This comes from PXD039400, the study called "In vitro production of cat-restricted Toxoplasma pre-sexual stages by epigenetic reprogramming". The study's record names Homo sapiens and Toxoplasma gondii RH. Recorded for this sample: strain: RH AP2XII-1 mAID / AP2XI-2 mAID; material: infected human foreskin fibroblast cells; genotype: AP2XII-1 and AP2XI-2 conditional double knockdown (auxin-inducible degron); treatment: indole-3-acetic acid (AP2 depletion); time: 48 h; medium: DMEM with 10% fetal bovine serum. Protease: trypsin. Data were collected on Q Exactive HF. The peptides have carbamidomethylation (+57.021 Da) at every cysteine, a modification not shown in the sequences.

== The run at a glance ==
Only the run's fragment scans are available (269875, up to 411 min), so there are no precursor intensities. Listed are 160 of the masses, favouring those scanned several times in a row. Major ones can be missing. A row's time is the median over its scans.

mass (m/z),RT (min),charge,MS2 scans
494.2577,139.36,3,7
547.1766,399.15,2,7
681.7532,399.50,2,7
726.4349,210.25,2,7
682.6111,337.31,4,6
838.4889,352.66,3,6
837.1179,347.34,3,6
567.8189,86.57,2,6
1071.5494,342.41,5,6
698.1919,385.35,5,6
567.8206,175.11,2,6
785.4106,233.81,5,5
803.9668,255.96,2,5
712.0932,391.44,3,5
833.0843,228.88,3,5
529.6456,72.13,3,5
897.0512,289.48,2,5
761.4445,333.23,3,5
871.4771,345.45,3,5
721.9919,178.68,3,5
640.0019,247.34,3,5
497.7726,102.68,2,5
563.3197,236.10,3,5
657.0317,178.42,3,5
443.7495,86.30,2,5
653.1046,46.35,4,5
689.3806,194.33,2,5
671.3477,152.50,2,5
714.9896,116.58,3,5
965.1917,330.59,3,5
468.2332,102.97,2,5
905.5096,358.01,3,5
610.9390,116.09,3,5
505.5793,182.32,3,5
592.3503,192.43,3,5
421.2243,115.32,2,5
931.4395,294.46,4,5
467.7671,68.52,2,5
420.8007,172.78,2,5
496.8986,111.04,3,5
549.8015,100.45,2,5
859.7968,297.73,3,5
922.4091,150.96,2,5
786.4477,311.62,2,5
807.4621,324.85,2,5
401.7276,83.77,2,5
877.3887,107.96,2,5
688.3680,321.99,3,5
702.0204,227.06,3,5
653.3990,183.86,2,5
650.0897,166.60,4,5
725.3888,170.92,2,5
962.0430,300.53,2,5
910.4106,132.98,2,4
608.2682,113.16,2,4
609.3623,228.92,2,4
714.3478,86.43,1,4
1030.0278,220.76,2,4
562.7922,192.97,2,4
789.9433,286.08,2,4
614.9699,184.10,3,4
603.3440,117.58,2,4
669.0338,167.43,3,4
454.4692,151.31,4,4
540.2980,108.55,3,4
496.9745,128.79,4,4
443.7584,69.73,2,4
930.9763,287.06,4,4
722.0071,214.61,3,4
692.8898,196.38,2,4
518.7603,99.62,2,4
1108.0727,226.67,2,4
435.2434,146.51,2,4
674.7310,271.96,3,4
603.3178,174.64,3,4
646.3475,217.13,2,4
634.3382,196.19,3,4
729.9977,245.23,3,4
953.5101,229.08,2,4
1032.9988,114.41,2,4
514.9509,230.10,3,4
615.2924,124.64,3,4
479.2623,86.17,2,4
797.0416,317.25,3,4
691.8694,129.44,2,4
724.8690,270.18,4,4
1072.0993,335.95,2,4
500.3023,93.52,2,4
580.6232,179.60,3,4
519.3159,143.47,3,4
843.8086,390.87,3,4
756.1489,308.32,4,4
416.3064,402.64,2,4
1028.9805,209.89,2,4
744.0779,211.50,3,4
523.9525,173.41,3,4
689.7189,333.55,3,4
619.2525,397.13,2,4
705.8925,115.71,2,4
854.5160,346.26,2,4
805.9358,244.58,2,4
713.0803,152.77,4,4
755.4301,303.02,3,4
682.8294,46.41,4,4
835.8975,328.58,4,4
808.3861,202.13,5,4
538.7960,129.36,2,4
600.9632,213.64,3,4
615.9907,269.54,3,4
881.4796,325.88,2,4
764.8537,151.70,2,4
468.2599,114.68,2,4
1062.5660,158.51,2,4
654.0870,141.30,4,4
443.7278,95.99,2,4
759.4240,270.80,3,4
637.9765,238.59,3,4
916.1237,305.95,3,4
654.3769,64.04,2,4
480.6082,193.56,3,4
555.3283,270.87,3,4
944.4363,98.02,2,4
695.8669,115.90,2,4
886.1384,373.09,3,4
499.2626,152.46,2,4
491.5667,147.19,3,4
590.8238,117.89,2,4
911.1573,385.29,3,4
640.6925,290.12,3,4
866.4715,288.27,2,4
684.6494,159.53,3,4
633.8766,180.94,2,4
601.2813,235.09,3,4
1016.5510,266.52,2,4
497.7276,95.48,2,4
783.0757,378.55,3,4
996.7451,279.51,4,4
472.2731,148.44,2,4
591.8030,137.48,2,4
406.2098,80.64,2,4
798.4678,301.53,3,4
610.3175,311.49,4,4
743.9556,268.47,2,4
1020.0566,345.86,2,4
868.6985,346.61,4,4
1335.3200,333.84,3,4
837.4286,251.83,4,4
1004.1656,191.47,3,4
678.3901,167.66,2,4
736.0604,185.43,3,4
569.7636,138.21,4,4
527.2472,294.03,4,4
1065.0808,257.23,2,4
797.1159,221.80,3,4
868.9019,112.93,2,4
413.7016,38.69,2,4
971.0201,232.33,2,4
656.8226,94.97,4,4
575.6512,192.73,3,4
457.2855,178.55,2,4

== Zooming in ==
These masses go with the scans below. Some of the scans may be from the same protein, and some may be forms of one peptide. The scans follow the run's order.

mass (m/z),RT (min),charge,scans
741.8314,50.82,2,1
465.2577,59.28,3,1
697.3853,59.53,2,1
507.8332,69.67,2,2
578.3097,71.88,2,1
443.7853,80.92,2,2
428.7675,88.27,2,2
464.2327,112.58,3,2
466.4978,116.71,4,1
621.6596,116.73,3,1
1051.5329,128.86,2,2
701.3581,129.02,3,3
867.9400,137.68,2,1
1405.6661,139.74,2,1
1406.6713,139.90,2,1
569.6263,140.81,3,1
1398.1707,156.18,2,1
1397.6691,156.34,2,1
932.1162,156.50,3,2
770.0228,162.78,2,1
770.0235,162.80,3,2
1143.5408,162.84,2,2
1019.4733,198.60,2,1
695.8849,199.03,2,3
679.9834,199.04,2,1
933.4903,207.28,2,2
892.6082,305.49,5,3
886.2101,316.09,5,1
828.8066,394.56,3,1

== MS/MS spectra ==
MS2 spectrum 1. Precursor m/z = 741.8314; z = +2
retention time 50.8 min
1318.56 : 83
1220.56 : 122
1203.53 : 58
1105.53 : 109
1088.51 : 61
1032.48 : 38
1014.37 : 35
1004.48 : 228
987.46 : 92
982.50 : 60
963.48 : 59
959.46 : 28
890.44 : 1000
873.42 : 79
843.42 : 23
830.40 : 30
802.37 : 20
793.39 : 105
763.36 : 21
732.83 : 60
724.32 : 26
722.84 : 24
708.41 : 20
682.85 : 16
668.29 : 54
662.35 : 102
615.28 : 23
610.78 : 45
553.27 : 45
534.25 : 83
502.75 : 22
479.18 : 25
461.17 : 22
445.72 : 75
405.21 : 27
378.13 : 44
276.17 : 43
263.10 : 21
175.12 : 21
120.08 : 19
Peptide: FDDTNPMKEETR
Confidence: high
From: glutamine--tRNA ligase (BN1205_007070, B6KTZ0, Toxoplasma gondii)
Peak identities: y(7) at 890.44; y(8) at 1004.48; y(10) at 1220.56; y(9) at 1105.53; y(6) at 793.39; y(5) at 662.35; y(8)-NH3 at 987.46; y(11)-NH3 at 1318.56; y(4) at 534.25; y(7)-NH3 at 873.42; y(7)++ at 445.72; y(9)-NH3 at 1088.51; prec-H2O++ at 732.83; y(10)-NH3 at 1203.53; y(11)++ at 668.29; y(9)++ at 553.27; y(10)++ at 610.78; b(3) at 378.13; y(2) at 276.17; y(3) at 405.21; b(4) at 479.18; PMKEE internal at 615.28; b(4)-H2O at 461.17; y(8)++ at 502.75; b(2) at 263.10; y(1) at 175.12; immonium F at 120.08

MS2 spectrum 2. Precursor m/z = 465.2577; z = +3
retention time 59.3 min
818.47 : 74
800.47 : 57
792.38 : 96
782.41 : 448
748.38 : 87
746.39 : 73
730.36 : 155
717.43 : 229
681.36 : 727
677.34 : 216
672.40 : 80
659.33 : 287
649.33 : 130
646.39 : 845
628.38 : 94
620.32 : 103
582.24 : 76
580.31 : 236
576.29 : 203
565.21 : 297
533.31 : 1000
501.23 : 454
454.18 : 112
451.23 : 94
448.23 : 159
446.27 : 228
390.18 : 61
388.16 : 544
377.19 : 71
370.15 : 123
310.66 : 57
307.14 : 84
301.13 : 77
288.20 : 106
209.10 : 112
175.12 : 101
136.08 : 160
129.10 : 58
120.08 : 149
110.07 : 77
Peptide: AHPAAQTALSSALR
Confidence: high
From: glutamine--tRNA ligase (BN1205_007070, B6KTZ0, Toxoplasma gondii)
Peak identities: y(5) at 533.31; y(6) at 646.39; b(7)-H2O at 659.33; y(7) at 717.43; y(4) at 446.27; b(7) at 677.34; b(6) at 576.29; b(5) at 448.23; b(8)-H2O at 730.36; b(2) at 209.10; y(2) at 288.20; y(1) at 175.12; y(6)-H2O at 628.38; b(8) at 748.38; immonium H at 110.07; y(8) at 818.47; b(4) at 377.19; y(8)-H2O at 800.47

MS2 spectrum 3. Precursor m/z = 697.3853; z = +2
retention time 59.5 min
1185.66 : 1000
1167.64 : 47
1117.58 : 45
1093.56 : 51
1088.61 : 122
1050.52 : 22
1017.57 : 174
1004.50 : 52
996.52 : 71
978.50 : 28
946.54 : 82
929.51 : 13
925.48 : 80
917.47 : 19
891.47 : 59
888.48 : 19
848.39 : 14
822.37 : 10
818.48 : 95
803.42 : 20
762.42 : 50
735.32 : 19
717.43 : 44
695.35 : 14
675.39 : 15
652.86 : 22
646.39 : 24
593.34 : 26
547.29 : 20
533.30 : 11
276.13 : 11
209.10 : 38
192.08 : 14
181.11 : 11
The same neutral mass as scan 2, at another charge and at about the same time. Shared peaks include scan 2's b(2), y(5), y(6), y(7) and y(8).
Peptide: AHPAAQTALSSALR
Confidence: high
From: glutamine--tRNA ligase (BN1205_007070, B6KTZ0, Toxoplasma gondii)
Peak identities: y(12) at 1185.66; y(10) at 1017.57; y(11) at 1088.61; y(8) at 818.48; y(9) at 946.54; y(12)-H2O at 1167.64; y(7) at 717.43; b(2) at 209.10; y(12)++ at 593.34; y(6) at 646.39; y(13)-H2O++ at 652.86; y(9)-NH3 at 929.51; y(5) at 533.30; a(2) at 181.11

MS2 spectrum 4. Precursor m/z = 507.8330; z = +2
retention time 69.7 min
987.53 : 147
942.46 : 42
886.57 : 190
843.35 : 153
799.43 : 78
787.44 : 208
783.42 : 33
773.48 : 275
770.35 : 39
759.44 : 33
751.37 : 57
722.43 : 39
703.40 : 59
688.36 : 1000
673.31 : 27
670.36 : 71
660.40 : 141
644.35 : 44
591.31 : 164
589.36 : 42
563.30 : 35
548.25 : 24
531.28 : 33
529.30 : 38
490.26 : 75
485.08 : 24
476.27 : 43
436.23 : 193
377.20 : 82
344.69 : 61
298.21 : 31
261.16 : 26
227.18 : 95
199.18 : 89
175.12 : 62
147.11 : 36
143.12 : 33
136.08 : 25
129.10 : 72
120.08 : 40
Peptide: KLLALVTEK
Confidence: high
From: glutamine--tRNA ligase (BN1205_007070, B6KTZ0, Toxoplasma gondii)
Peak identities: y(7) at 773.48; y(8) at 886.57; y(6) at 660.40; y(3) at 377.20; y(1)-H2O at 129.10; y(4) at 476.27; y(5) at 589.36; y(1) at 147.11; LLA internal at 298.21

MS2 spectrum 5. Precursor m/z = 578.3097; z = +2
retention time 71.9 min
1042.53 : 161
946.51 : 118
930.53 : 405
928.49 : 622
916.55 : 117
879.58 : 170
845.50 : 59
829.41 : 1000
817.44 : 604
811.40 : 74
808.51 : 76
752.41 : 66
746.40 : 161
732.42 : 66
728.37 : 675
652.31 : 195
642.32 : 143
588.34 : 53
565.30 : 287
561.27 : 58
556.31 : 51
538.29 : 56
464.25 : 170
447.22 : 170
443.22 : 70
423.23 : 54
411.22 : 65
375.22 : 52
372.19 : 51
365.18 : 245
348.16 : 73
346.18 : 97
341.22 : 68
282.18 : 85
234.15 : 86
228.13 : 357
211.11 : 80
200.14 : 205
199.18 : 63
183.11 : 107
Peptide: LNVTYTVMSK
Confidence: high
From: glutamine--tRNA ligase (BN1205_007070, B6KTZ0, Toxoplasma gondii)
Peak identities: y(7) at 829.41; y(6) at 728.37; y(8) at 928.49; b(2) at 228.13; y(5) at 565.30; y(3) at 365.18; a(2) at 200.14; y(4) at 464.25; y(4)-NH3 at 447.22; y(9) at 1042.53; y(2) at 234.15; b(2)-NH3 at 211.11; y(7)-H2O at 811.40; y(3)-NH3 at 348.16; b(4)-NH3 at 411.22

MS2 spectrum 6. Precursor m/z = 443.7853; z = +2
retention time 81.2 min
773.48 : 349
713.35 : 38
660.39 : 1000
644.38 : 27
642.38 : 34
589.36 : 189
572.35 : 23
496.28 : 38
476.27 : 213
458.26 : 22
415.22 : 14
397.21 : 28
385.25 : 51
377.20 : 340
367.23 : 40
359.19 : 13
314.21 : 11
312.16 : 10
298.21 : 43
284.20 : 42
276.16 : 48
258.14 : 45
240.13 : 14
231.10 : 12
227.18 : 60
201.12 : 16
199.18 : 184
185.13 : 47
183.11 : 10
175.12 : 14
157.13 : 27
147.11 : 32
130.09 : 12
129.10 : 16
Against scan 4, the neutral mass is about 128.10 Da lighter. The peaks in common include that scan's y(1), y(3), y(4), y(5), y(6) and y(7).
Peptide: LLALVTEK
Confidence: high
From: glutamine--tRNA ligase (BN1205_007070, B6KTZ0, Toxoplasma gondii)
Peak identities: y(6) at 660.39; y(7) at 773.48; y(3) at 377.20; y(4) at 476.27; y(5) at 589.36; a(2) at 199.18; b(2) at 227.18; ALVT internal at 385.25; y(2) at 276.16; LA internal at 185.13; y(2)-H2O at 258.14; b(3) at 298.21; ALV internal at 284.20; y(6)-H2O at 642.38; y(1) at 147.11; LA-CO internal at 157.13; y(4)-H2O at 458.26; y(1)-H2O at 129.10; VT internal at 201.12; y(3)-H2O at 359.19; TE internal at 231.10; y(1)-NH3 at 130.09; LVT internal at 314.21; VT-H2O internal at 183.11

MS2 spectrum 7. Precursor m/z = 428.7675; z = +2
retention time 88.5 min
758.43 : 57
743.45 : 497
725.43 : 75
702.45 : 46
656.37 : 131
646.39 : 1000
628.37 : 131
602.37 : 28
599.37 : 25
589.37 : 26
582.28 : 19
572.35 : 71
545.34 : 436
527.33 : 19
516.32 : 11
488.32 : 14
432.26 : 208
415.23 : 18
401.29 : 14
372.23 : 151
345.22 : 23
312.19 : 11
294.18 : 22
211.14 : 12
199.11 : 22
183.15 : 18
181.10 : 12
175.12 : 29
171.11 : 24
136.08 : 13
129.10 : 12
Peptide: LPTLSGLR
Confidence: high
From: glutamine--tRNA ligase (BN1205_007070, B6KTZ0, Toxoplasma gondii)
Peak identities: y(6) at 646.39; y(7) at 743.45; y(5) at 545.34; y(4) at 432.26; y(7)++ at 372.23; y(7)-H2O at 725.43; y(1) at 175.12; GL internal at 171.11; y(3) at 345.22; PT internal at 199.11; b(3)-H2O at 294.18; y(5)-H2O at 527.33; a(2) at 183.15; y(4)-NH3 at 415.23; b(2) at 211.14; PT-H2O internal at 181.10; b(3) at 312.19

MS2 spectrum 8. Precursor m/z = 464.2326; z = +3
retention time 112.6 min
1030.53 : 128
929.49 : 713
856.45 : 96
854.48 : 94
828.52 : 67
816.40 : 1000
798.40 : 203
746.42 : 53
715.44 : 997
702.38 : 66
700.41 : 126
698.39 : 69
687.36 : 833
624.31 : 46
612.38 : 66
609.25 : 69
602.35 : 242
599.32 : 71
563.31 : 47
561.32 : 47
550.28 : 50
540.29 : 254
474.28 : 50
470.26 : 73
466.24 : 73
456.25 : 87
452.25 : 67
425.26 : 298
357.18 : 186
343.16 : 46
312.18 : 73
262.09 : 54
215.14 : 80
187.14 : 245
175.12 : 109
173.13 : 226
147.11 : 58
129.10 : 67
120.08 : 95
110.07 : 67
Peptide: SICTLEFDLHR
Confidence: high
From: glutamine--tRNA ligase (BN1205_007070, B6KTZ0, Toxoplasma gondii)
Peak identities: y(6) at 816.40; y(5) at 687.36; y(7) at 929.49; y(3) at 425.26; y(4) at 540.29; TL-CO internal at 187.14; a(2) at 173.13; y(6)-H2O at 798.40; y(8) at 1030.53; y(1) at 175.12; immonium F at 120.08; y(7)-H2O++ at 456.25; TL internal at 215.14; y(2) at 312.18; immonium H at 110.07; CT internal at 262.09

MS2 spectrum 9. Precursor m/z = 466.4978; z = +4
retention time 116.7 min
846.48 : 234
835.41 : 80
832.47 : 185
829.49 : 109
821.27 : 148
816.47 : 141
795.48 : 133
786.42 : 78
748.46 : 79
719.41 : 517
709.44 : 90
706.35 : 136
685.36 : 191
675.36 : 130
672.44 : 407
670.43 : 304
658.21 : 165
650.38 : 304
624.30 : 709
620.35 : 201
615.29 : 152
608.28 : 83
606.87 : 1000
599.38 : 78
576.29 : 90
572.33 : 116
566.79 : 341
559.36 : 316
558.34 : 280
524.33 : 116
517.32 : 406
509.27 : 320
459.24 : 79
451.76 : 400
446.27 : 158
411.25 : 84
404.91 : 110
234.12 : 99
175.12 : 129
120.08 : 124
Peptide: KGLAFVDDDSLEEIRR
Confidence: fairly high
From: glutamine--tRNA ligase (BN1205_007070, B6KTZ0, Toxoplasma gondii)
Peak identities: y(10)++ at 624.30; b(5) at 517.32; y(7)++ at 451.76; y(9)++ at 566.79; y(8)++ at 509.27; y(5)-NH3 at 685.36; y(10)-H2O++ at 615.29; y(1) at 175.12; immonium F at 120.08

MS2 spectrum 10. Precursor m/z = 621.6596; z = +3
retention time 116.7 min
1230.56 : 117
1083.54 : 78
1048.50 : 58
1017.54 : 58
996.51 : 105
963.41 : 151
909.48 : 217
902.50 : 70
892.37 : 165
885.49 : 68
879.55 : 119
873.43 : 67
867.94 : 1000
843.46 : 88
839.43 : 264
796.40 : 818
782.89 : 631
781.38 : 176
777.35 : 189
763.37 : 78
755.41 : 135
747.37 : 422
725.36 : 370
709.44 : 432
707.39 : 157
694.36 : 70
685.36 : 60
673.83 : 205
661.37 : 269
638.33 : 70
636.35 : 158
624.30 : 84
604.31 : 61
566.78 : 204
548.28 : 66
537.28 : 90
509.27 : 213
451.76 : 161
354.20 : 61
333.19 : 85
The same neutral mass as scan 9, at another charge and at about the same time. The peaks in common include that scan's y(7)++, y(8)++, y(9)++ and y(10)++.
Peptide: KGLAFVDDDSLEEIRR
Confidence: high
From: glutamine--tRNA ligase (BN1205_007070, B6KTZ0, Toxoplasma gondii)
Peak identities: y(15)++ at 867.94; y(13)++ at 782.89; y(12)++ at 747.37; y(14)++ at 839.43; y(8)++ at 509.27; y(11)++ at 673.83; y(9)++ at 566.78; y(7)++ at 451.76; y(10)-NH3 at 1230.56; y(10)++ at 624.30; y(7) at 902.50; y(7)-NH3 at 885.49; y(5)-NH3 at 685.36; y(8) at 1017.54; b(10) at 1048.50
Probable second peptide in the scan: GTSSLASSFAWK, charge 2, m/z 621.31; its peaks: y(2) at 333.19; y(5) at 638.33; y(6) at 725.36; y(7) at 796.40; y(9) at 996.51

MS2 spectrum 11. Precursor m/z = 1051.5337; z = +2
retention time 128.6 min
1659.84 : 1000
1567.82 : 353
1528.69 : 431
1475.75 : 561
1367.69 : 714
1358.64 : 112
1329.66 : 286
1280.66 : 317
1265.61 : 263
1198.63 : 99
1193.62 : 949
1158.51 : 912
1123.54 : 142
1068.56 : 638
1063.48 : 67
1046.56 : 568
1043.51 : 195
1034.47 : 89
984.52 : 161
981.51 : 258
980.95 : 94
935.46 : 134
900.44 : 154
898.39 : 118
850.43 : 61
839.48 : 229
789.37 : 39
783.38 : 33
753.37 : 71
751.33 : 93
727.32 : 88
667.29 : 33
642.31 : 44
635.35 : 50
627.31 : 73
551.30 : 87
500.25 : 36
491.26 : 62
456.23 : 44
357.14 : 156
Peptide: KGEQPSPIAAGEALSDYAAAR
Confidence: fairly high
From: glutamine--tRNA ligase (BN1205_007070, B6KTZ0, Toxoplasma gondii)
Peak identities: y(17) at 1659.84; y(15) at 1475.75; y(13) at 1265.61; y(11) at 1123.54; y(5) at 551.30; b(6) at 627.31

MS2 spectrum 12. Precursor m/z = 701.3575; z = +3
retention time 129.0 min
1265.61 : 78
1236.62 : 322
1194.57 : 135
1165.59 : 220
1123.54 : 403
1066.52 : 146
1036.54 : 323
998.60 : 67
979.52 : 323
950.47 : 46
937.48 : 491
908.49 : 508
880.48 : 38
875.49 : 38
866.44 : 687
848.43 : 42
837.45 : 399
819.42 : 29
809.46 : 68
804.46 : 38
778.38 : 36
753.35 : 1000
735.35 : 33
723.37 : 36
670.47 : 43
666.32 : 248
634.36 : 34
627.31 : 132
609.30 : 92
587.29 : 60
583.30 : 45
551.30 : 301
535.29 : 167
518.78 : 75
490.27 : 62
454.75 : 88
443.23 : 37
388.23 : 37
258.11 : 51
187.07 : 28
The same neutral mass as scan 11, at another charge and at about the same time. Shared peaks include scan 11's b(6), y(5), y(11) and y(13).
Peptide: KGEQPSPIAAGEALSDYAAAR
Confidence: high
From: glutamine--tRNA ligase (BN1205_007070, B6KTZ0, Toxoplasma gondii)
Peak identities: y(7) at 753.35; y(8) at 866.44; b(9) at 908.49; y(9) at 937.48; y(11) at 1123.54; b(8) at 837.45; b(11) at 1036.54; b(10) at 979.52; b(13) at 1236.62; y(5) at 551.30; y(6) at 666.32; b(12) at 1165.59; y(10) at 1066.52; y(12) at 1194.57; b(6) at 627.31; b(6)-H2O at 609.30; b(9)++ at 454.75; y(13) at 1265.61; b(11)++ at 518.78; a(8) at 809.46; b(10)++ at 490.27; EQ internal at 258.11; b(12)++ at 583.30; y(8)-H2O at 848.43; y(4) at 388.23; b(4) at 443.23; y(7)-H2O at 735.35; GE internal at 187.07

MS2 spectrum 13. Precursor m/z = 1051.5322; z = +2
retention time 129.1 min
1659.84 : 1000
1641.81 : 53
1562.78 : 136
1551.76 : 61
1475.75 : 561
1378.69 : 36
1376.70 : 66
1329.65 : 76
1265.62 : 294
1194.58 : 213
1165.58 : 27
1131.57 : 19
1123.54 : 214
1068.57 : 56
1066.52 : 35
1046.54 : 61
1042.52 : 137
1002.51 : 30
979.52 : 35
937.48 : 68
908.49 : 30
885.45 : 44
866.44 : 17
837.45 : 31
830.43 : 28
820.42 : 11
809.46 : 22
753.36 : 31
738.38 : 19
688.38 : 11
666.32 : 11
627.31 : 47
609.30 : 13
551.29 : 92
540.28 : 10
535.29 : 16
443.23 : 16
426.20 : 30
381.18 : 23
Same neutral mass as scan 12, at another charge and at about the same time. Recurring here: that scan's y(6), y(7), y(8), y(9), y(10), y(11), y(12) and y(13).
Peptide: KGEQPSPIAAGEALSDYAAAR
Confidence: high
From: glutamine--tRNA ligase (BN1205_007070, B6KTZ0, Toxoplasma gondii)
Peak identities: y(17) at 1659.84; y(15) at 1475.75; y(13) at 1265.62; y(11) at 1123.54; y(12) at 1194.58; prec-H2O++ at 1042.52; y(16) at 1562.78; y(5) at 551.29; y(9) at 937.48; b(16) at 1551.76; y(17)-H2O at 1641.81; b(6) at 627.31; y(18)-H2O++ at 885.45; y(14) at 1378.69; b(10) at 979.52; y(10) at 1066.52; y(7) at 753.36; b(8) at 837.45; b(9) at 908.49; b(4)-NH3 at 426.20; y(17)++ at 830.43; b(12) at 1165.58; a(8) at 809.46; y(15)++ at 738.38; y(8) at 866.44; b(4) at 443.23; b(6)-H2O at 609.30; y(6) at 666.32; b(8)-NH3 at 820.42; b(5) at 540.28

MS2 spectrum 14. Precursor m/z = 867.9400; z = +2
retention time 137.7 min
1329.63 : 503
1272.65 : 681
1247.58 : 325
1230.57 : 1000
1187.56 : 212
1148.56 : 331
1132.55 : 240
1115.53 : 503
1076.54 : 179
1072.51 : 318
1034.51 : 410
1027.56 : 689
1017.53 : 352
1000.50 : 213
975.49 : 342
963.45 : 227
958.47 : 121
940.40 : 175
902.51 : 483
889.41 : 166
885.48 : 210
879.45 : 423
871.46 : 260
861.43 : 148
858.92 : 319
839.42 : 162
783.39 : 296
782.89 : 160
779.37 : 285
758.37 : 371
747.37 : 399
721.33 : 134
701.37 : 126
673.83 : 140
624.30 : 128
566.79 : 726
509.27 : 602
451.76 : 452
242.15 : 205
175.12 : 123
Relative to scan 10, the neutral mass is about 128.09 Da lighter. Shared peaks include scan 10's y(7)++, y(8), y(8)++, y(9)++, y(10)++, y(11)++, y(12)++ and y(13)++.
Peptide: GLAFVDDDSLEEIRR
Confidence: high
From: glutamine--tRNA ligase (BN1205_007070, B6KTZ0, Toxoplasma gondii)
Peak identities: y(10)-NH3 at 1230.57; y(9)++ at 566.79; y(8)++ at 509.27; y(9)-NH3 at 1115.53; y(11)-NH3 at 1329.63; y(7) at 902.51; y(7)++ at 451.76; y(12)++ at 747.37; y(8) at 1017.53; y(10) at 1247.58; prec-H2O++ at 858.92; y(13)++ isotope at 783.39; y(9) at 1132.55; y(8)-NH3 at 1000.50; y(7)-NH3 at 885.48; b(3) at 242.15; y(13)++ at 782.89; y(11)++ at 673.83; y(10)++ at 624.30; y(1) at 175.12

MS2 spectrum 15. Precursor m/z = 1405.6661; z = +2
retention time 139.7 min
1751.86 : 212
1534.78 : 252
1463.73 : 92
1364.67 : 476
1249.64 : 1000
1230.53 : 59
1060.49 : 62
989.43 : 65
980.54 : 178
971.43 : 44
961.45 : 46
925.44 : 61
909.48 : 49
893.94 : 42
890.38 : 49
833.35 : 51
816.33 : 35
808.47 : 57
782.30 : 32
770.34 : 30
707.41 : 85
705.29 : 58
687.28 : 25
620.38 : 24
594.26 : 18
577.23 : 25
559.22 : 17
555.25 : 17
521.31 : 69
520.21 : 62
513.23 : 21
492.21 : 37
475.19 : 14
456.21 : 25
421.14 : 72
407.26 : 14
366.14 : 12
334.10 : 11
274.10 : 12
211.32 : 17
Peptide: SGEM[Oxidation]VGQGAGVASEAVDGPDATTSVNFLK
Confidence: high
From: glutamine--tRNA ligase (BN1205_007070, B6KTZ0, Toxoplasma gondii)
Peak identities: y(12) at 1249.64; y(13) at 1364.67; y(15) at 1534.78; y(9) at 980.54; y(14) at 1463.73; y(6) at 707.41; b(4) at 421.14; y(4) at 521.31; b(11) at 989.43; b(12) at 1060.49; b(5) at 520.21; b(11)-CH4SO at 925.44; b(7) at 705.29; y(7) at 808.47; b(9) at 833.35; b(10) at 890.38; b(11)-H2O at 971.43; a(5) at 492.21; b(9)-NH3 at 816.33; b(5)-CH4SO at 456.21; b(7)-H2O at 687.28; b(6) at 577.23; y(5) at 620.38; b(6)-CH4SO at 513.23; b(6)-H2O at 559.22; y(3) at 407.26; b(3) at 274.10; GEM[Oxidation] internal at 334.10

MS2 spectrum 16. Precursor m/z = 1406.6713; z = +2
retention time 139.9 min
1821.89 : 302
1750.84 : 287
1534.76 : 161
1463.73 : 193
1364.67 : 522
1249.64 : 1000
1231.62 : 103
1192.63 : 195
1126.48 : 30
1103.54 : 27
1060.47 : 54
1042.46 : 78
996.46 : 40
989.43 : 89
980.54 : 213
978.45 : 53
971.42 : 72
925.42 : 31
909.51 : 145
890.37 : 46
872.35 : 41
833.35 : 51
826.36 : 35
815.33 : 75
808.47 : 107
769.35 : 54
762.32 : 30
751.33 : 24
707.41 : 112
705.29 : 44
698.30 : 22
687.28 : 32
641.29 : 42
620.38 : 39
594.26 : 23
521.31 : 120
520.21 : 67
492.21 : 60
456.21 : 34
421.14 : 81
Peptide: SGEM[Oxidation]VGQGAGVASEAVDGPDATTSVNFLK selected as M+2
Confidence: high
From: glutamine--tRNA ligase (BN1205_007070, B6KTZ0, Toxoplasma gondii)
Peak identities: y(12) at 1249.64; y(13) at 1364.67; y(18) at 1821.89; y(17) at 1750.84; y(9) at 980.54; y(11) at 1192.63; y(14) at 1463.73; y(15) at 1534.76; y(8) at 909.51; y(4) at 521.31; y(6) at 707.41; y(12)-H2O at 1231.62; b(11) at 989.43; b(4) at 421.14; b(12)-H2O at 1042.46; b(9)-H2O at 815.33; b(11)-H2O at 971.42; b(5) at 520.21; a(5) at 492.21; b(12) at 1060.47; b(9)-CH4SO at 769.35; b(9) at 833.35; b(10) at 890.37; b(7) at 705.29; b(7)-CH4SO at 641.29; b(10)-H2O at 872.35; y(5) at 620.38; b(10)-CH4SO at 826.36; b(5)-CH4SO at 456.21; b(7)-H2O at 687.28; b(8) at 762.32

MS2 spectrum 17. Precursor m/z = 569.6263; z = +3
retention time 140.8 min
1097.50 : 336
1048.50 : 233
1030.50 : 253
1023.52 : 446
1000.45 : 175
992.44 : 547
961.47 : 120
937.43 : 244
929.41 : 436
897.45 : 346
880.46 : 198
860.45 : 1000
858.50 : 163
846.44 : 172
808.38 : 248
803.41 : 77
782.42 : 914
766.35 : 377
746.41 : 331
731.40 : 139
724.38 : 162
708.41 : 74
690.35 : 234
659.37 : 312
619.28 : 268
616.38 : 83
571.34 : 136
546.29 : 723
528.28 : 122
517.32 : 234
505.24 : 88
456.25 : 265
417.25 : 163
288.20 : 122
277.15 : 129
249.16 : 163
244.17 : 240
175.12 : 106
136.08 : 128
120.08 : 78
Peptide: KGLAFVDDDSLEEIR
Confidence: high
From: glutamine--tRNA ligase (BN1205_007070, B6KTZ0, Toxoplasma gondii)
Peak identities: y(4) at 546.29; y(6) at 746.41; y(5) at 659.37; b(10)-H2O at 1030.50; b(5) at 517.32; b(10) at 1048.50; b(8) at 846.44; y(3) at 417.25; b(7) at 731.40; y(2) at 288.20; y(4)-H2O at 528.28; b(9) at 961.47; y(1) at 175.12; b(6) at 616.38; immonium F at 120.08
Probable second peptide in the scan: IYGISFPDPK, charge 2, m/z 568.80; its peaks: y(2) at 244.17; y(4) at 456.25; y(6) at 690.35; y(8) at 860.45; y(9) at 1023.52

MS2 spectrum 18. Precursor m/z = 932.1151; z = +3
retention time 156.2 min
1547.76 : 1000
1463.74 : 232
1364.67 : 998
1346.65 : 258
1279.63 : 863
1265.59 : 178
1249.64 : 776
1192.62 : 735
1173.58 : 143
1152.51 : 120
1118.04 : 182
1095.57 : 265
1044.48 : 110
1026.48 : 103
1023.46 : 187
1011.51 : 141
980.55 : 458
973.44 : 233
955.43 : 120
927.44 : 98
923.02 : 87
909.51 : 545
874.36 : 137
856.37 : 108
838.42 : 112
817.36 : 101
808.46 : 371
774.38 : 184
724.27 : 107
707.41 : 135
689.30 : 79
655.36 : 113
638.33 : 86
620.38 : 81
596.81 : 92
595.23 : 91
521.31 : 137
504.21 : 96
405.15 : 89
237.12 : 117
Against scan 15, the neutral mass is about 15.99 Da lighter. The peaks in common include scan 15's y(4), y(5), y(6), y(7), y(9), y(12), y(13) and y(14). Shifted by that mass: scan 15's b(4) to 405.15, b(5) to 504.21, b(7) to 689.30, b(9) to 817.36, b(11) to 973.44.
Peptide: SGEMVGQGAGVASEAVDGPDATTSVNFLK
Confidence: high
From: glutamine--tRNA ligase (BN1205_007070, B6KTZ0, Toxoplasma gondii)
Peak identities: y(13) at 1364.67; y(12) at 1249.64; y(11) at 1192.62; y(8) at 909.51; y(9) at 980.55; y(7) at 808.46; y(10) at 1095.57; y(13)-H2O at 1346.65; b(11) at 973.44; y(14) at 1463.74; b(10) at 874.36; y(4) at 521.31; y(6) at 707.41; b(11)-H2O at 955.43; b(12) at 1044.48; b(10)-H2O at 856.37; b(12)-H2O at 1026.48; b(9) at 817.36; b(5) at 504.21; y(11)++ at 596.81; b(4) at 405.15; y(5) at 620.38; b(7) at 689.30

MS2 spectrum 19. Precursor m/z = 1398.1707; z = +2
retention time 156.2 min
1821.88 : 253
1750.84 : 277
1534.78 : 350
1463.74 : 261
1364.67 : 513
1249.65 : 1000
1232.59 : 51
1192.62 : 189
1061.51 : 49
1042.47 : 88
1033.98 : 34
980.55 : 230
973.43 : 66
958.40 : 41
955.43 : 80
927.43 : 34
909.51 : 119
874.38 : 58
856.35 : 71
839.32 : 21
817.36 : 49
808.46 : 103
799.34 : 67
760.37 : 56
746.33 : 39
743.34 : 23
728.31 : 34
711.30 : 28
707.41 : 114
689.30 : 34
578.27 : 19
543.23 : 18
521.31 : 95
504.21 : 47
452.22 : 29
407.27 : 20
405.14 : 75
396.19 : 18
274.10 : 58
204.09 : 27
Peptide: SGEMVGQGAGVASEAVDGPDATTSVNFLK selected as M+1
Confidence: high
From: glutamine--tRNA ligase (BN1205_007070, B6KTZ0, Toxoplasma gondii)
Peak identities: y(12) at 1249.65; y(13) at 1364.67; y(15) at 1534.78; y(17) at 1750.84; y(14) at 1463.74; y(18) at 1821.88; y(9) at 980.55; y(11) at 1192.62; y(8) at 909.51; y(6) at 707.41; y(7) at 808.46; y(4) at 521.31; b(11)-H2O at 955.43; b(4) at 405.14; b(9)-H2O at 799.34; b(11) at 973.43; b(3) at 274.10; b(10) at 874.38; b(9) at 817.36; b(5) at 504.21; b(8)-H2O at 728.31; b(7) at 689.30; y(3) at 407.27; b(6)-H2O at 543.23

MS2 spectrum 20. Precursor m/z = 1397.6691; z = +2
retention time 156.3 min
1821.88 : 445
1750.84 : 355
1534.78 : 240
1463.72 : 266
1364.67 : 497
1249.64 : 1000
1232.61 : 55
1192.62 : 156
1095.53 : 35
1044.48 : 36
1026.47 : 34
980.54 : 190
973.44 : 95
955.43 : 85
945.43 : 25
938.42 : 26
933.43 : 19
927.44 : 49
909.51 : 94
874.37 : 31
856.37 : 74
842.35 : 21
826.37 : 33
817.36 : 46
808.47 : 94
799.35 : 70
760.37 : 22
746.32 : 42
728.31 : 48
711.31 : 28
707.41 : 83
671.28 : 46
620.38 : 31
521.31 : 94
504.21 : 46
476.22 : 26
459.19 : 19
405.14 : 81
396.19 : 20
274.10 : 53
Same neutral mass as scan 18, in a different charge state and at about the same time. Shared peaks include that scan's y(6), y(7), y(8), y(9), y(11), y(12), y(13) and y(14).
Peptide: SGEMVGQGAGVASEAVDGPDATTSVNFLK
Confidence: high
From: glutamine--tRNA ligase (BN1205_007070, B6KTZ0, Toxoplasma gondii)
Peak identities: y(12) at 1249.64; y(13) at 1364.67; y(18) at 1821.88; y(17) at 1750.84; y(14) at 1463.72; y(15) at 1534.78; y(9) at 980.54; y(11) at 1192.62; b(11) at 973.44; y(8) at 909.51; y(4) at 521.31; y(7) at 808.47; b(11)-H2O at 955.43; y(6) at 707.41; b(4) at 405.14; b(10)-H2O at 856.37; b(9)-H2O at 799.35; y(12)-NH3 at 1232.61; b(3) at 274.10; b(8)-H2O at 728.31; b(5) at 504.21; b(7)-H2O at 671.28; b(9) at 817.36; b(8) at 746.32; b(12) at 1044.48; b(12)-H2O at 1026.47; y(5) at 620.38; b(10) at 874.37; a(5) at 476.22

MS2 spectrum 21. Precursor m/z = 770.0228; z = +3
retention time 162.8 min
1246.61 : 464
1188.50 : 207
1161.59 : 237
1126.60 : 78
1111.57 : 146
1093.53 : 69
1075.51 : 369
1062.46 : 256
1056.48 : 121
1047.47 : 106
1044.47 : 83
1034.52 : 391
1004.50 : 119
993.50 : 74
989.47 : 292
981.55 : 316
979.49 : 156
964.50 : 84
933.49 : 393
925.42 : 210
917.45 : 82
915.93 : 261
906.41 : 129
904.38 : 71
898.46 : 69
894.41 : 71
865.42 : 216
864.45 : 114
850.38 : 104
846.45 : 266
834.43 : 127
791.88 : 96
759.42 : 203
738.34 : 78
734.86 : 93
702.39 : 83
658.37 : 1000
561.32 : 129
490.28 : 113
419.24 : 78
Peptide: no reliable match

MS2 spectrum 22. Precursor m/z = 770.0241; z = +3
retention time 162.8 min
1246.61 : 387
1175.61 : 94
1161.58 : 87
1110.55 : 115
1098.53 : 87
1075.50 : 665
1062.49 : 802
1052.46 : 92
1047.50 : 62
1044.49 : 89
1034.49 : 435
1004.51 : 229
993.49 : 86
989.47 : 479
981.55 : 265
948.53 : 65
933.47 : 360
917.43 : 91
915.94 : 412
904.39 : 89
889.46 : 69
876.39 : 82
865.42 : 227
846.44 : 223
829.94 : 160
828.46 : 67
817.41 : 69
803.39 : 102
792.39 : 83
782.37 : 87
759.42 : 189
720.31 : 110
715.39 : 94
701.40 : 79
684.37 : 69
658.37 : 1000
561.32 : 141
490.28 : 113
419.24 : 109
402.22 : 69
Peptide: SAGDFTFSVQPDTSSTPAAPFR plus a sodium ion in place of a proton (+21.982 Da), site not determined
Confidence: fairly high
From: glutamine--tRNA ligase (BN1205_007070, B6KTZ0, Toxoplasma gondii)
Peak identities: y(6) at 658.37; y(20)++ at 1075.50; y(18)++ at 989.47; y(17)++ at 915.94; y(9) at 933.47; y(16)++ at 865.42; y(8) at 846.44; y(7) at 759.42; y(5) at 561.32; y(4) at 490.28; y(3) at 419.24; y(3)-NH3 at 402.22

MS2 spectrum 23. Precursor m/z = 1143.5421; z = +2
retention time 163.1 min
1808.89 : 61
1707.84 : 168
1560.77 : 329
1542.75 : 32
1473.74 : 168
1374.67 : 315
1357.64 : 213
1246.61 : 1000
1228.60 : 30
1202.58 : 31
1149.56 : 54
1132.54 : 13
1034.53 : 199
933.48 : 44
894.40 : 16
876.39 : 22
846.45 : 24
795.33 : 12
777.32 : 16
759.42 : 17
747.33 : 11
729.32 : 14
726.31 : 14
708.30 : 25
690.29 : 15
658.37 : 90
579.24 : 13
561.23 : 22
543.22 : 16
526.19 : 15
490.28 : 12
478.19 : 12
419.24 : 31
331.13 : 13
Against scan 22, this peptide measures about 21.98 Da lighter. Shared peaks include scan 22's y(3), y(4), y(6), y(8) and y(9).
Peptide: SAGDFTFSVQPDTSSTPAAPFR
Confidence: high
From: glutamine--tRNA ligase (BN1205_007070, B6KTZ0, Toxoplasma gondii)
Peak identities: y(12) at 1246.61; y(15) at 1560.77; y(13) at 1374.67; y(13)-NH3 at 1357.64; y(10) at 1034.53; y(14) at 1473.74; y(16) at 1707.84; y(6) at 658.37; y(17) at 1808.89; y(11) at 1149.56; y(9) at 933.48; y(15)-H2O at 1542.75; y(3) at 419.24; y(12)-H2O at 1228.60; b(7)-H2O at 708.30; y(8) at 846.45; b(6)-H2O at 561.23; b(9)-H2O at 894.40; b(7) at 726.31; y(11)-NH3 at 1132.54; b(6) at 579.24; b(4) at 331.13; b(8)-H2O at 795.33; y(4) at 490.28; b(5) at 478.19

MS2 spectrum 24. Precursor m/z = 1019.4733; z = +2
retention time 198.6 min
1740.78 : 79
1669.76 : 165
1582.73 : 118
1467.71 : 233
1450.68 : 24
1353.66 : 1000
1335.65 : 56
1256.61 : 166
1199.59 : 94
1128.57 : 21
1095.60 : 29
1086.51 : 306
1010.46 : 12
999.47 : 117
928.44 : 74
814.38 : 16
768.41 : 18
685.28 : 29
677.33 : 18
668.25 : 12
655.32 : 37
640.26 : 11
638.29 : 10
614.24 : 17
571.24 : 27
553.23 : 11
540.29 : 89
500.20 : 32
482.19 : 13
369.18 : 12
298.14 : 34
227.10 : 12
Peptide: APEASDNPGLSACIDFFAR
Confidence: high
From: glutamine--tRNA ligase (BN1205_007070, B6KTZ0, Toxoplasma gondii)
Peak identities: y(12) at 1353.66; y(9) at 1086.51; y(13) at 1467.71; y(11) at 1256.61; y(15) at 1669.76; y(14) at 1582.73; y(8) at 999.47; y(10) at 1199.59; y(4) at 540.29; y(7) at 928.44; y(12)-H2O at 1335.65; y(5) at 655.32; b(3) at 298.14; PEASD internal at 500.20; b(7) at 685.28; b(6) at 571.24; y(13)-NH3 at 1450.68; y(6) at 768.41; y(12)++ at 677.33; PEASDN internal at 614.24; b(4) at 369.18; prec-H2O++ at 1010.46; PE internal at 227.10; b(7)-NH3 at 668.25; b(6)-H2O at 553.23

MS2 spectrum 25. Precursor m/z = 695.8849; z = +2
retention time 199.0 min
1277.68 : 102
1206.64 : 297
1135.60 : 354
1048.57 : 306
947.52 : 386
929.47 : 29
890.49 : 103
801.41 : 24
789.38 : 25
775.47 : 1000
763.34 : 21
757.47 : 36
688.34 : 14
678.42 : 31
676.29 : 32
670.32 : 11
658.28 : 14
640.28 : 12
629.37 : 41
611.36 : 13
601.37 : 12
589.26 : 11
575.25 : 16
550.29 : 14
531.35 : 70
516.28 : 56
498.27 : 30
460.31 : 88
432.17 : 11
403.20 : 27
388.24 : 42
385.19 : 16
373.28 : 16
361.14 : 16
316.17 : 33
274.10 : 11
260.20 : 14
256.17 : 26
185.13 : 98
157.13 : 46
Peptide: LAASTGDPFASLLK
Confidence: high
From: glutamine--tRNA ligase (BN1205_007070, B6KTZ0, Toxoplasma gondii)
Peak identities: y(7) at 775.47; y(9) at 947.52; y(11) at 1135.60; y(10) at 1048.57; y(12) at 1206.64; y(8) at 890.49; y(13) at 1277.68; b(2) at 185.13; y(4) at 460.31; y(5) at 531.35; PFASL internal at 516.28; a(2) at 157.13; y(7)++ at 388.24; PFASLL internal at 629.37; y(7)-H2O at 757.47; PFA internal at 316.17; y(6) at 678.42; PFAS internal at 403.20; b(3) at 256.17; y(3) at 373.28; STGD internal at 361.14; y(2) at 260.20; TGD internal at 274.10

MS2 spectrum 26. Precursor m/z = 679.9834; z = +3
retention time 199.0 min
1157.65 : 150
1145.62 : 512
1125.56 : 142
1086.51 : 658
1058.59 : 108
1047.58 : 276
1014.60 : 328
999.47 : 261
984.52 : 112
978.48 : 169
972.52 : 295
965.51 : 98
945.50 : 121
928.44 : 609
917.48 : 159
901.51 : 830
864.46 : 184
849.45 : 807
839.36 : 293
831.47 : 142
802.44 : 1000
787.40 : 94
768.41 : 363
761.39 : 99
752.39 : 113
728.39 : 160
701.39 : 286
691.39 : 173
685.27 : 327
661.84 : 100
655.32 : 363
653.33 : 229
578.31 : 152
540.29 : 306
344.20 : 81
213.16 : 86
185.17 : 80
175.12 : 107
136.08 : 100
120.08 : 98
The same neutral mass as scan 24, in a different charge state and at about the same time. The peaks in common include that scan's b(7), y(4), y(5), y(6), y(7), y(8) and y(9).
Peptide: APEASDNPGLSACIDFFAR
Confidence: high
From: glutamine--tRNA ligase (BN1205_007070, B6KTZ0, Toxoplasma gondii)
Peak identities: y(9) at 1086.51; y(7) at 928.44; y(6) at 768.41; y(5) at 655.32; b(7) at 685.27; y(4) at 540.29; b(9) at 839.36; y(8) at 999.47; y(1) at 175.12; immonium F at 120.08

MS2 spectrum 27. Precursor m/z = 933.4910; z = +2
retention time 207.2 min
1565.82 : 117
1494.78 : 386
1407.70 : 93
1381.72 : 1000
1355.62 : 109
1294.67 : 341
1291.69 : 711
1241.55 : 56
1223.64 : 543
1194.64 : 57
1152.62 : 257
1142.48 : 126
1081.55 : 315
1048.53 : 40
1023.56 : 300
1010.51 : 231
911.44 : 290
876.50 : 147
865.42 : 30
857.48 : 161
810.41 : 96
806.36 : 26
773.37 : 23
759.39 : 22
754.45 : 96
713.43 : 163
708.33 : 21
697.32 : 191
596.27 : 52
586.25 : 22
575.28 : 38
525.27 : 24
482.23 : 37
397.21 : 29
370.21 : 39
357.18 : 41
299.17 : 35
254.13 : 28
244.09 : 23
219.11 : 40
Peptide: FAIQDPIAVTITNYGDK
Confidence: high
From: glutamine--tRNA ligase (BN1205_007070, B6KTZ0, Toxoplasma gondii)
Peak identities: y(12) at 1291.69; y(10) at 1081.55; y(8) at 911.44; b(11)-NH3 at 1152.62; y(9) at 1010.51; y(6) at 697.32; y(7) at 810.41; y(11) at 1194.64; y(5) at 596.27; IQD internal at 357.18; b(2) at 219.11; b(5) at 575.28; y(4) at 482.23; DPIA internal at 397.21; y(14)-NH3++ at 759.39
Probable second peptide in the scan: VAQALSAAEFYPQILSR, charge 2, m/z 932.51; its peaks: b(3) at 299.17; y(6) at 713.43; y(7) at 876.50; y(8) at 1023.56; y(10) at 1223.64; y(11) at 1294.67; y(14) at 1565.82

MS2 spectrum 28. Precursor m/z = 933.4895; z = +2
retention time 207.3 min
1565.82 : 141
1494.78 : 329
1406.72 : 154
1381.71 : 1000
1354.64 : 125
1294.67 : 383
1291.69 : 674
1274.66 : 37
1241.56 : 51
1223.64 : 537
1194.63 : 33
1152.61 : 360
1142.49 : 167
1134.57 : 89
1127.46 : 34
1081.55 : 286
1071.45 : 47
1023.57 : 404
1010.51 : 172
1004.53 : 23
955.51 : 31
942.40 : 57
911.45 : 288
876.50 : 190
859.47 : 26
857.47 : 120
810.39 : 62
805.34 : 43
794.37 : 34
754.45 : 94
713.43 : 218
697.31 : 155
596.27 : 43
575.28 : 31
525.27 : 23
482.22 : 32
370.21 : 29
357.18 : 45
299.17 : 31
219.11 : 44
The same precursor as scan 27 and at about the same time. Shared peaks include scan 27's y(5), y(6), y(7), y(8), y(9), y(10), y(11) and y(12).
Peptide: FAIQDPIAVTITNYGDK
Confidence: high
From: glutamine--tRNA ligase (BN1205_007070, B6KTZ0, Toxoplasma gondii)
Peak identities: y(12) at 1291.69; y(8) at 911.45; y(10) at 1081.55; y(9) at 1010.51; y(6) at 697.31; y(13) at 1406.72; y(7) at 810.39; IQD internal at 357.18; b(2) at 219.11; y(5) at 596.27; y(12)-NH3 at 1274.66; y(11) at 1194.63; y(4) at 482.22; b(5) at 575.28
Probable second peptide in the scan: VAQALSAAEFYPQILSR, charge 2, m/z 932.51; its peaks: b(3) at 299.17; b(4) at 370.21; y(6) at 713.43; y(7) at 876.50; y(8) at 1023.57; y(9) at 1152.61; y(10) at 1223.64; y(11) at 1294.67; y(12) at 1381.71; y(13) at 1494.78

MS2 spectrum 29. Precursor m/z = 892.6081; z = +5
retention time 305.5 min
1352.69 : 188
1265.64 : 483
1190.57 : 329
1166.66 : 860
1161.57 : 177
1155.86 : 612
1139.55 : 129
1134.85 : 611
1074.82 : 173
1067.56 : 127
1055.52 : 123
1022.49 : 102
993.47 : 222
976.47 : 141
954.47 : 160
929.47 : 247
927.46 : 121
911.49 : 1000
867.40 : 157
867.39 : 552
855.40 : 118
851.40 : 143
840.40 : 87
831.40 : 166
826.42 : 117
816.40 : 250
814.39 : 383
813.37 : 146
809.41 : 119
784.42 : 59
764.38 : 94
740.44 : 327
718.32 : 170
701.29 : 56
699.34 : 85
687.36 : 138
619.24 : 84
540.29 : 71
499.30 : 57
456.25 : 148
Peptide: TGNQW[Dioxidation]VIYPM[Oxidation]YDYAHGQSDSIENITHSICTLEFDLHR
Confidence: very low
From: glutamine--tRNA ligase (BN1205_007070, B6KTZ0, Toxoplasma gondii), if the peptide is right
Peak identities: y(29)+++ at 1155.86; b(7)-NH3 at 814.39; y(9) at 1190.57; y(6) at 816.40; y(7) at 929.47; b(6) at 718.32; b(7) at 831.40; b(7)-H2O at 813.37; b(8)-H2O at 976.47; y(5) at 687.36; y(12)++ at 764.38; b(5) at 619.24; y(4) at 540.29; b(6)-NH3 at 701.29

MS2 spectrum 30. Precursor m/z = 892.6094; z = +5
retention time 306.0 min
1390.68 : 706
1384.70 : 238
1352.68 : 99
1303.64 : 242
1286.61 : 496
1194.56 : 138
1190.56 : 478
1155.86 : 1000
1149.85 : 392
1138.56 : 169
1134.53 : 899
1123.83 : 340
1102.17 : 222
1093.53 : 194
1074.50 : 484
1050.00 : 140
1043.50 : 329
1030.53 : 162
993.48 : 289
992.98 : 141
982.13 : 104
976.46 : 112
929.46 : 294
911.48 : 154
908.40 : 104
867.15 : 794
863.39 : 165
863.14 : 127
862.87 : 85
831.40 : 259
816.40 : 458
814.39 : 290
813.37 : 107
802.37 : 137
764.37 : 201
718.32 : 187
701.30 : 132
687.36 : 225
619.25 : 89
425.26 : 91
Peptide: TGNQW[Dioxidation]VIYPM[Oxidation]YDYAHGQSDSIENITHSICTLEFDLHR
Confidence: very low
From: glutamine--tRNA ligase (BN1205_007070, B6KTZ0, Toxoplasma gondii), if the peptide is right
Peak identities: y(29)+++ at 1155.86; y(11) at 1390.68; y(22)++ at 1286.61; y(27)+++ at 1074.50; y(9) at 1190.56; y(6) at 816.40; b(7)-NH3 at 814.39; y(16)++ isotope at 993.48; b(7) at 831.40; y(10) at 1303.64; y(5) at 687.36; y(12)++ at 764.37; b(6) at 718.32; y(8) at 1030.53; y(7)-H2O at 911.48; y(16)++ at 992.98; b(6)-NH3 at 701.30; b(8)-H2O at 976.46; y(3) at 425.26; b(5) at 619.25

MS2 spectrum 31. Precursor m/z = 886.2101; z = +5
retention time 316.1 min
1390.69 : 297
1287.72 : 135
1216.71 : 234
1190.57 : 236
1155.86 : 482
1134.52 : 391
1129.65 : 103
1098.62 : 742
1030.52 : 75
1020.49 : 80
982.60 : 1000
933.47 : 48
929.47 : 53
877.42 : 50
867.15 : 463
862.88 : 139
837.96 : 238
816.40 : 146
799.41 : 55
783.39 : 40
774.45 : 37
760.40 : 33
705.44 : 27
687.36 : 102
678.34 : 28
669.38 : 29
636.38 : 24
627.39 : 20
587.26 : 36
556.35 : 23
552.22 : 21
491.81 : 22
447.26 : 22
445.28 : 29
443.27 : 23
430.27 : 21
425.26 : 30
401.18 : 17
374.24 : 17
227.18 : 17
Relative to scan 8, the neutral mass is about 3036.34 Da heavier. Shared peaks include that scan's y(3), y(5), y(6) and y(8).
Peptide: TGNQWVIYPM[Oxidation]YDYAHGQSDSIENITHSICTLEFDLHR
Confidence: fairly high
From: glutamine--tRNA ligase (BN1205_007070, B6KTZ0, Toxoplasma gondii)
Peak identities: y(29)+++ at 1155.86; y(11) at 1390.69; y(9) at 1190.57; y(6) at 816.40; y(5) at 687.36; y(8) at 1030.52; b(7) at 799.41; b(5) at 587.26; y(3) at 425.26; b(4) at 401.18

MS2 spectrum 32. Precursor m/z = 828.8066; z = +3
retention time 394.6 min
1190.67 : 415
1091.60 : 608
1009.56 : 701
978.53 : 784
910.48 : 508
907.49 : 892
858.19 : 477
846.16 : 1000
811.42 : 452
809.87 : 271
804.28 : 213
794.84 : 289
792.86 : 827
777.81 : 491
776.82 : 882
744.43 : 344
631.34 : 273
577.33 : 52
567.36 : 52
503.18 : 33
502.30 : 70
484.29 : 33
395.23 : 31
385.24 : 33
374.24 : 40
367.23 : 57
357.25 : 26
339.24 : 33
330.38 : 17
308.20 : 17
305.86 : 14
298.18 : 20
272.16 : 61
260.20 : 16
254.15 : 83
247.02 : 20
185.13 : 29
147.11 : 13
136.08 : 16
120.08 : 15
Peptide: LASLPPLSTVTDVVLAYIEQNLK
Confidence: high
From: glutamine--tRNA ligase (BN1205_007070, B6KTZ0, Toxoplasma gondii)
Peak identities: y(7) at 907.49; y(8) at 978.53; y(9) at 1091.60; y(10) at 1190.67; y(6) at 744.43; y(5) at 631.34; b(3)-H2O at 254.15; y(4) at 502.30; b(3) at 272.16; b(4)-H2O at 367.23; y(3) at 374.24; y(4)-H2O at 484.29; b(4) at 385.24; b(2) at 185.13; a(4) at 357.25; LPP internal at 308.20; y(2) at 260.20; immonium Y at 136.08; y(1) at 147.11

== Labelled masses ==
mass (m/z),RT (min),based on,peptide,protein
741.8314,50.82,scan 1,FDDTNPMKEETR,glutamine--tRNA ligase (B6KTZ0)
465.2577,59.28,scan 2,AHPAAQTALSSALR,glutamine--tRNA ligase (B6KTZ0)
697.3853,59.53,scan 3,AHPAAQTALSSALR,glutamine--tRNA ligase (B6KTZ0)
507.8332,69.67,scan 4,KLLALVTEK,glutamine--tRNA ligase (B6KTZ0)
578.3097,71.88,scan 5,LNVTYTVMSK,glutamine--tRNA ligase (B6KTZ0)
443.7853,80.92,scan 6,LLALVTEK,glutamine--tRNA ligase (B6KTZ0)
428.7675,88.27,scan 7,LPTLSGLR,glutamine--tRNA ligase (B6KTZ0)
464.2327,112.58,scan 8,SICTLEFDLHR,glutamine--tRNA ligase (B6KTZ0)
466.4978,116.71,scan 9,KGLAFVDDDSLEEIRR,glutamine--tRNA ligase (B6KTZ0)
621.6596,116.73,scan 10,KGLAFVDDDSLEEIRR,glutamine--tRNA ligase (B6KTZ0)
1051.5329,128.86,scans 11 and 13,KGEQPSPIAAGEALSDYAAAR,glutamine--tRNA ligase (B6KTZ0)
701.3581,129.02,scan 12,KGEQPSPIAAGEALSDYAAAR,glutamine--tRNA ligase (B6KTZ0)
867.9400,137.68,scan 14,GLAFVDDDSLEEIRR,glutamine--tRNA ligase (B6KTZ0)
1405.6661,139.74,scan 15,SGEM[Oxidation]VGQGAGVASEAVDGPDATTSVNFLK,glutamine--tRNA ligase (B6KTZ0)
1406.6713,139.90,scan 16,SGEM[Oxidation]VGQGAGVASEAVDGPDATTSVNFLK selected as M+2,glutamine--tRNA ligase (B6KTZ0)
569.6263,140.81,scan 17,KGLAFVDDDSLEEIR,glutamine--tRNA ligase (B6KTZ0)
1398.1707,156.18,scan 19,SGEMVGQGAGVASEAVDGPDATTSVNFLK selected as M+1,glutamine--tRNA ligase (B6KTZ0)
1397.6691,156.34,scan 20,SGEMVGQGAGVASEAVDGPDATTSVNFLK,glutamine--tRNA ligase (B6KTZ0)
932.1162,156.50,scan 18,SGEMVGQGAGVASEAVDGPDATTSVNFLK,glutamine--tRNA ligase (B6KTZ0)
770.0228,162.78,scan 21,no label,-
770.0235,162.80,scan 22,SAGDFTFSVQPDTSSTPAAPFR with a sodium ion in place of a proton (+21.982 Da) (unlocalised),glutamine--tRNA ligase (B6KTZ0)
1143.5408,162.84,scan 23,SAGDFTFSVQPDTSSTPAAPFR,glutamine--tRNA ligase (B6KTZ0)
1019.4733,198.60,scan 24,APEASDNPGLSACIDFFAR,glutamine--tRNA ligase (B6KTZ0)
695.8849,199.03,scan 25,LAASTGDPFASLLK,glutamine--tRNA ligase (B6KTZ0)
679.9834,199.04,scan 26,APEASDNPGLSACIDFFAR,glutamine--tRNA ligase (B6KTZ0)
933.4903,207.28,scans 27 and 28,FAIQDPIAVTITNYGDK,glutamine--tRNA ligase (B6KTZ0)
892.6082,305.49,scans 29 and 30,TGNQW[Dioxidation]VIYPM[Oxidation]YDYAHGQSDSIENITHSICTLEFDLHR (only a guess),"glutamine--tRNA ligase (B6KTZ0), if the peptide is right"
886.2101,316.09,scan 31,TGNQWVIYPM[Oxidation]YDYAHGQSDSIENITHSICTLEFDLHR,glutamine--tRNA ligase (B6KTZ0)
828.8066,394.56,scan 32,LASLPPLSTVTDVVLAYIEQNLK,glutamine--tRNA ligase (B6KTZ0)

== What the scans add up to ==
- Scans 1, 2, 3, 4, 5, 6, 7, 8, 9, 10, 11, 12, 13, 14, 15, 16, 17, 18, 19, 20, 22, 23, 24, 25, 26, 27, 28, 31 and 32: 18 peptides of glutamine--tRNA ligase (BN1205_007070, B6KTZ0, Toxoplasma gondii). These scans cover residues 14-58, 65-85, 90-103, 131-149, 177-190, 231-259, 312-323, 363-378, 448-484, 507-516, 518-526, 536-543 and 589-605 of its 860 residues. Scans 29 and 30 may belong here too.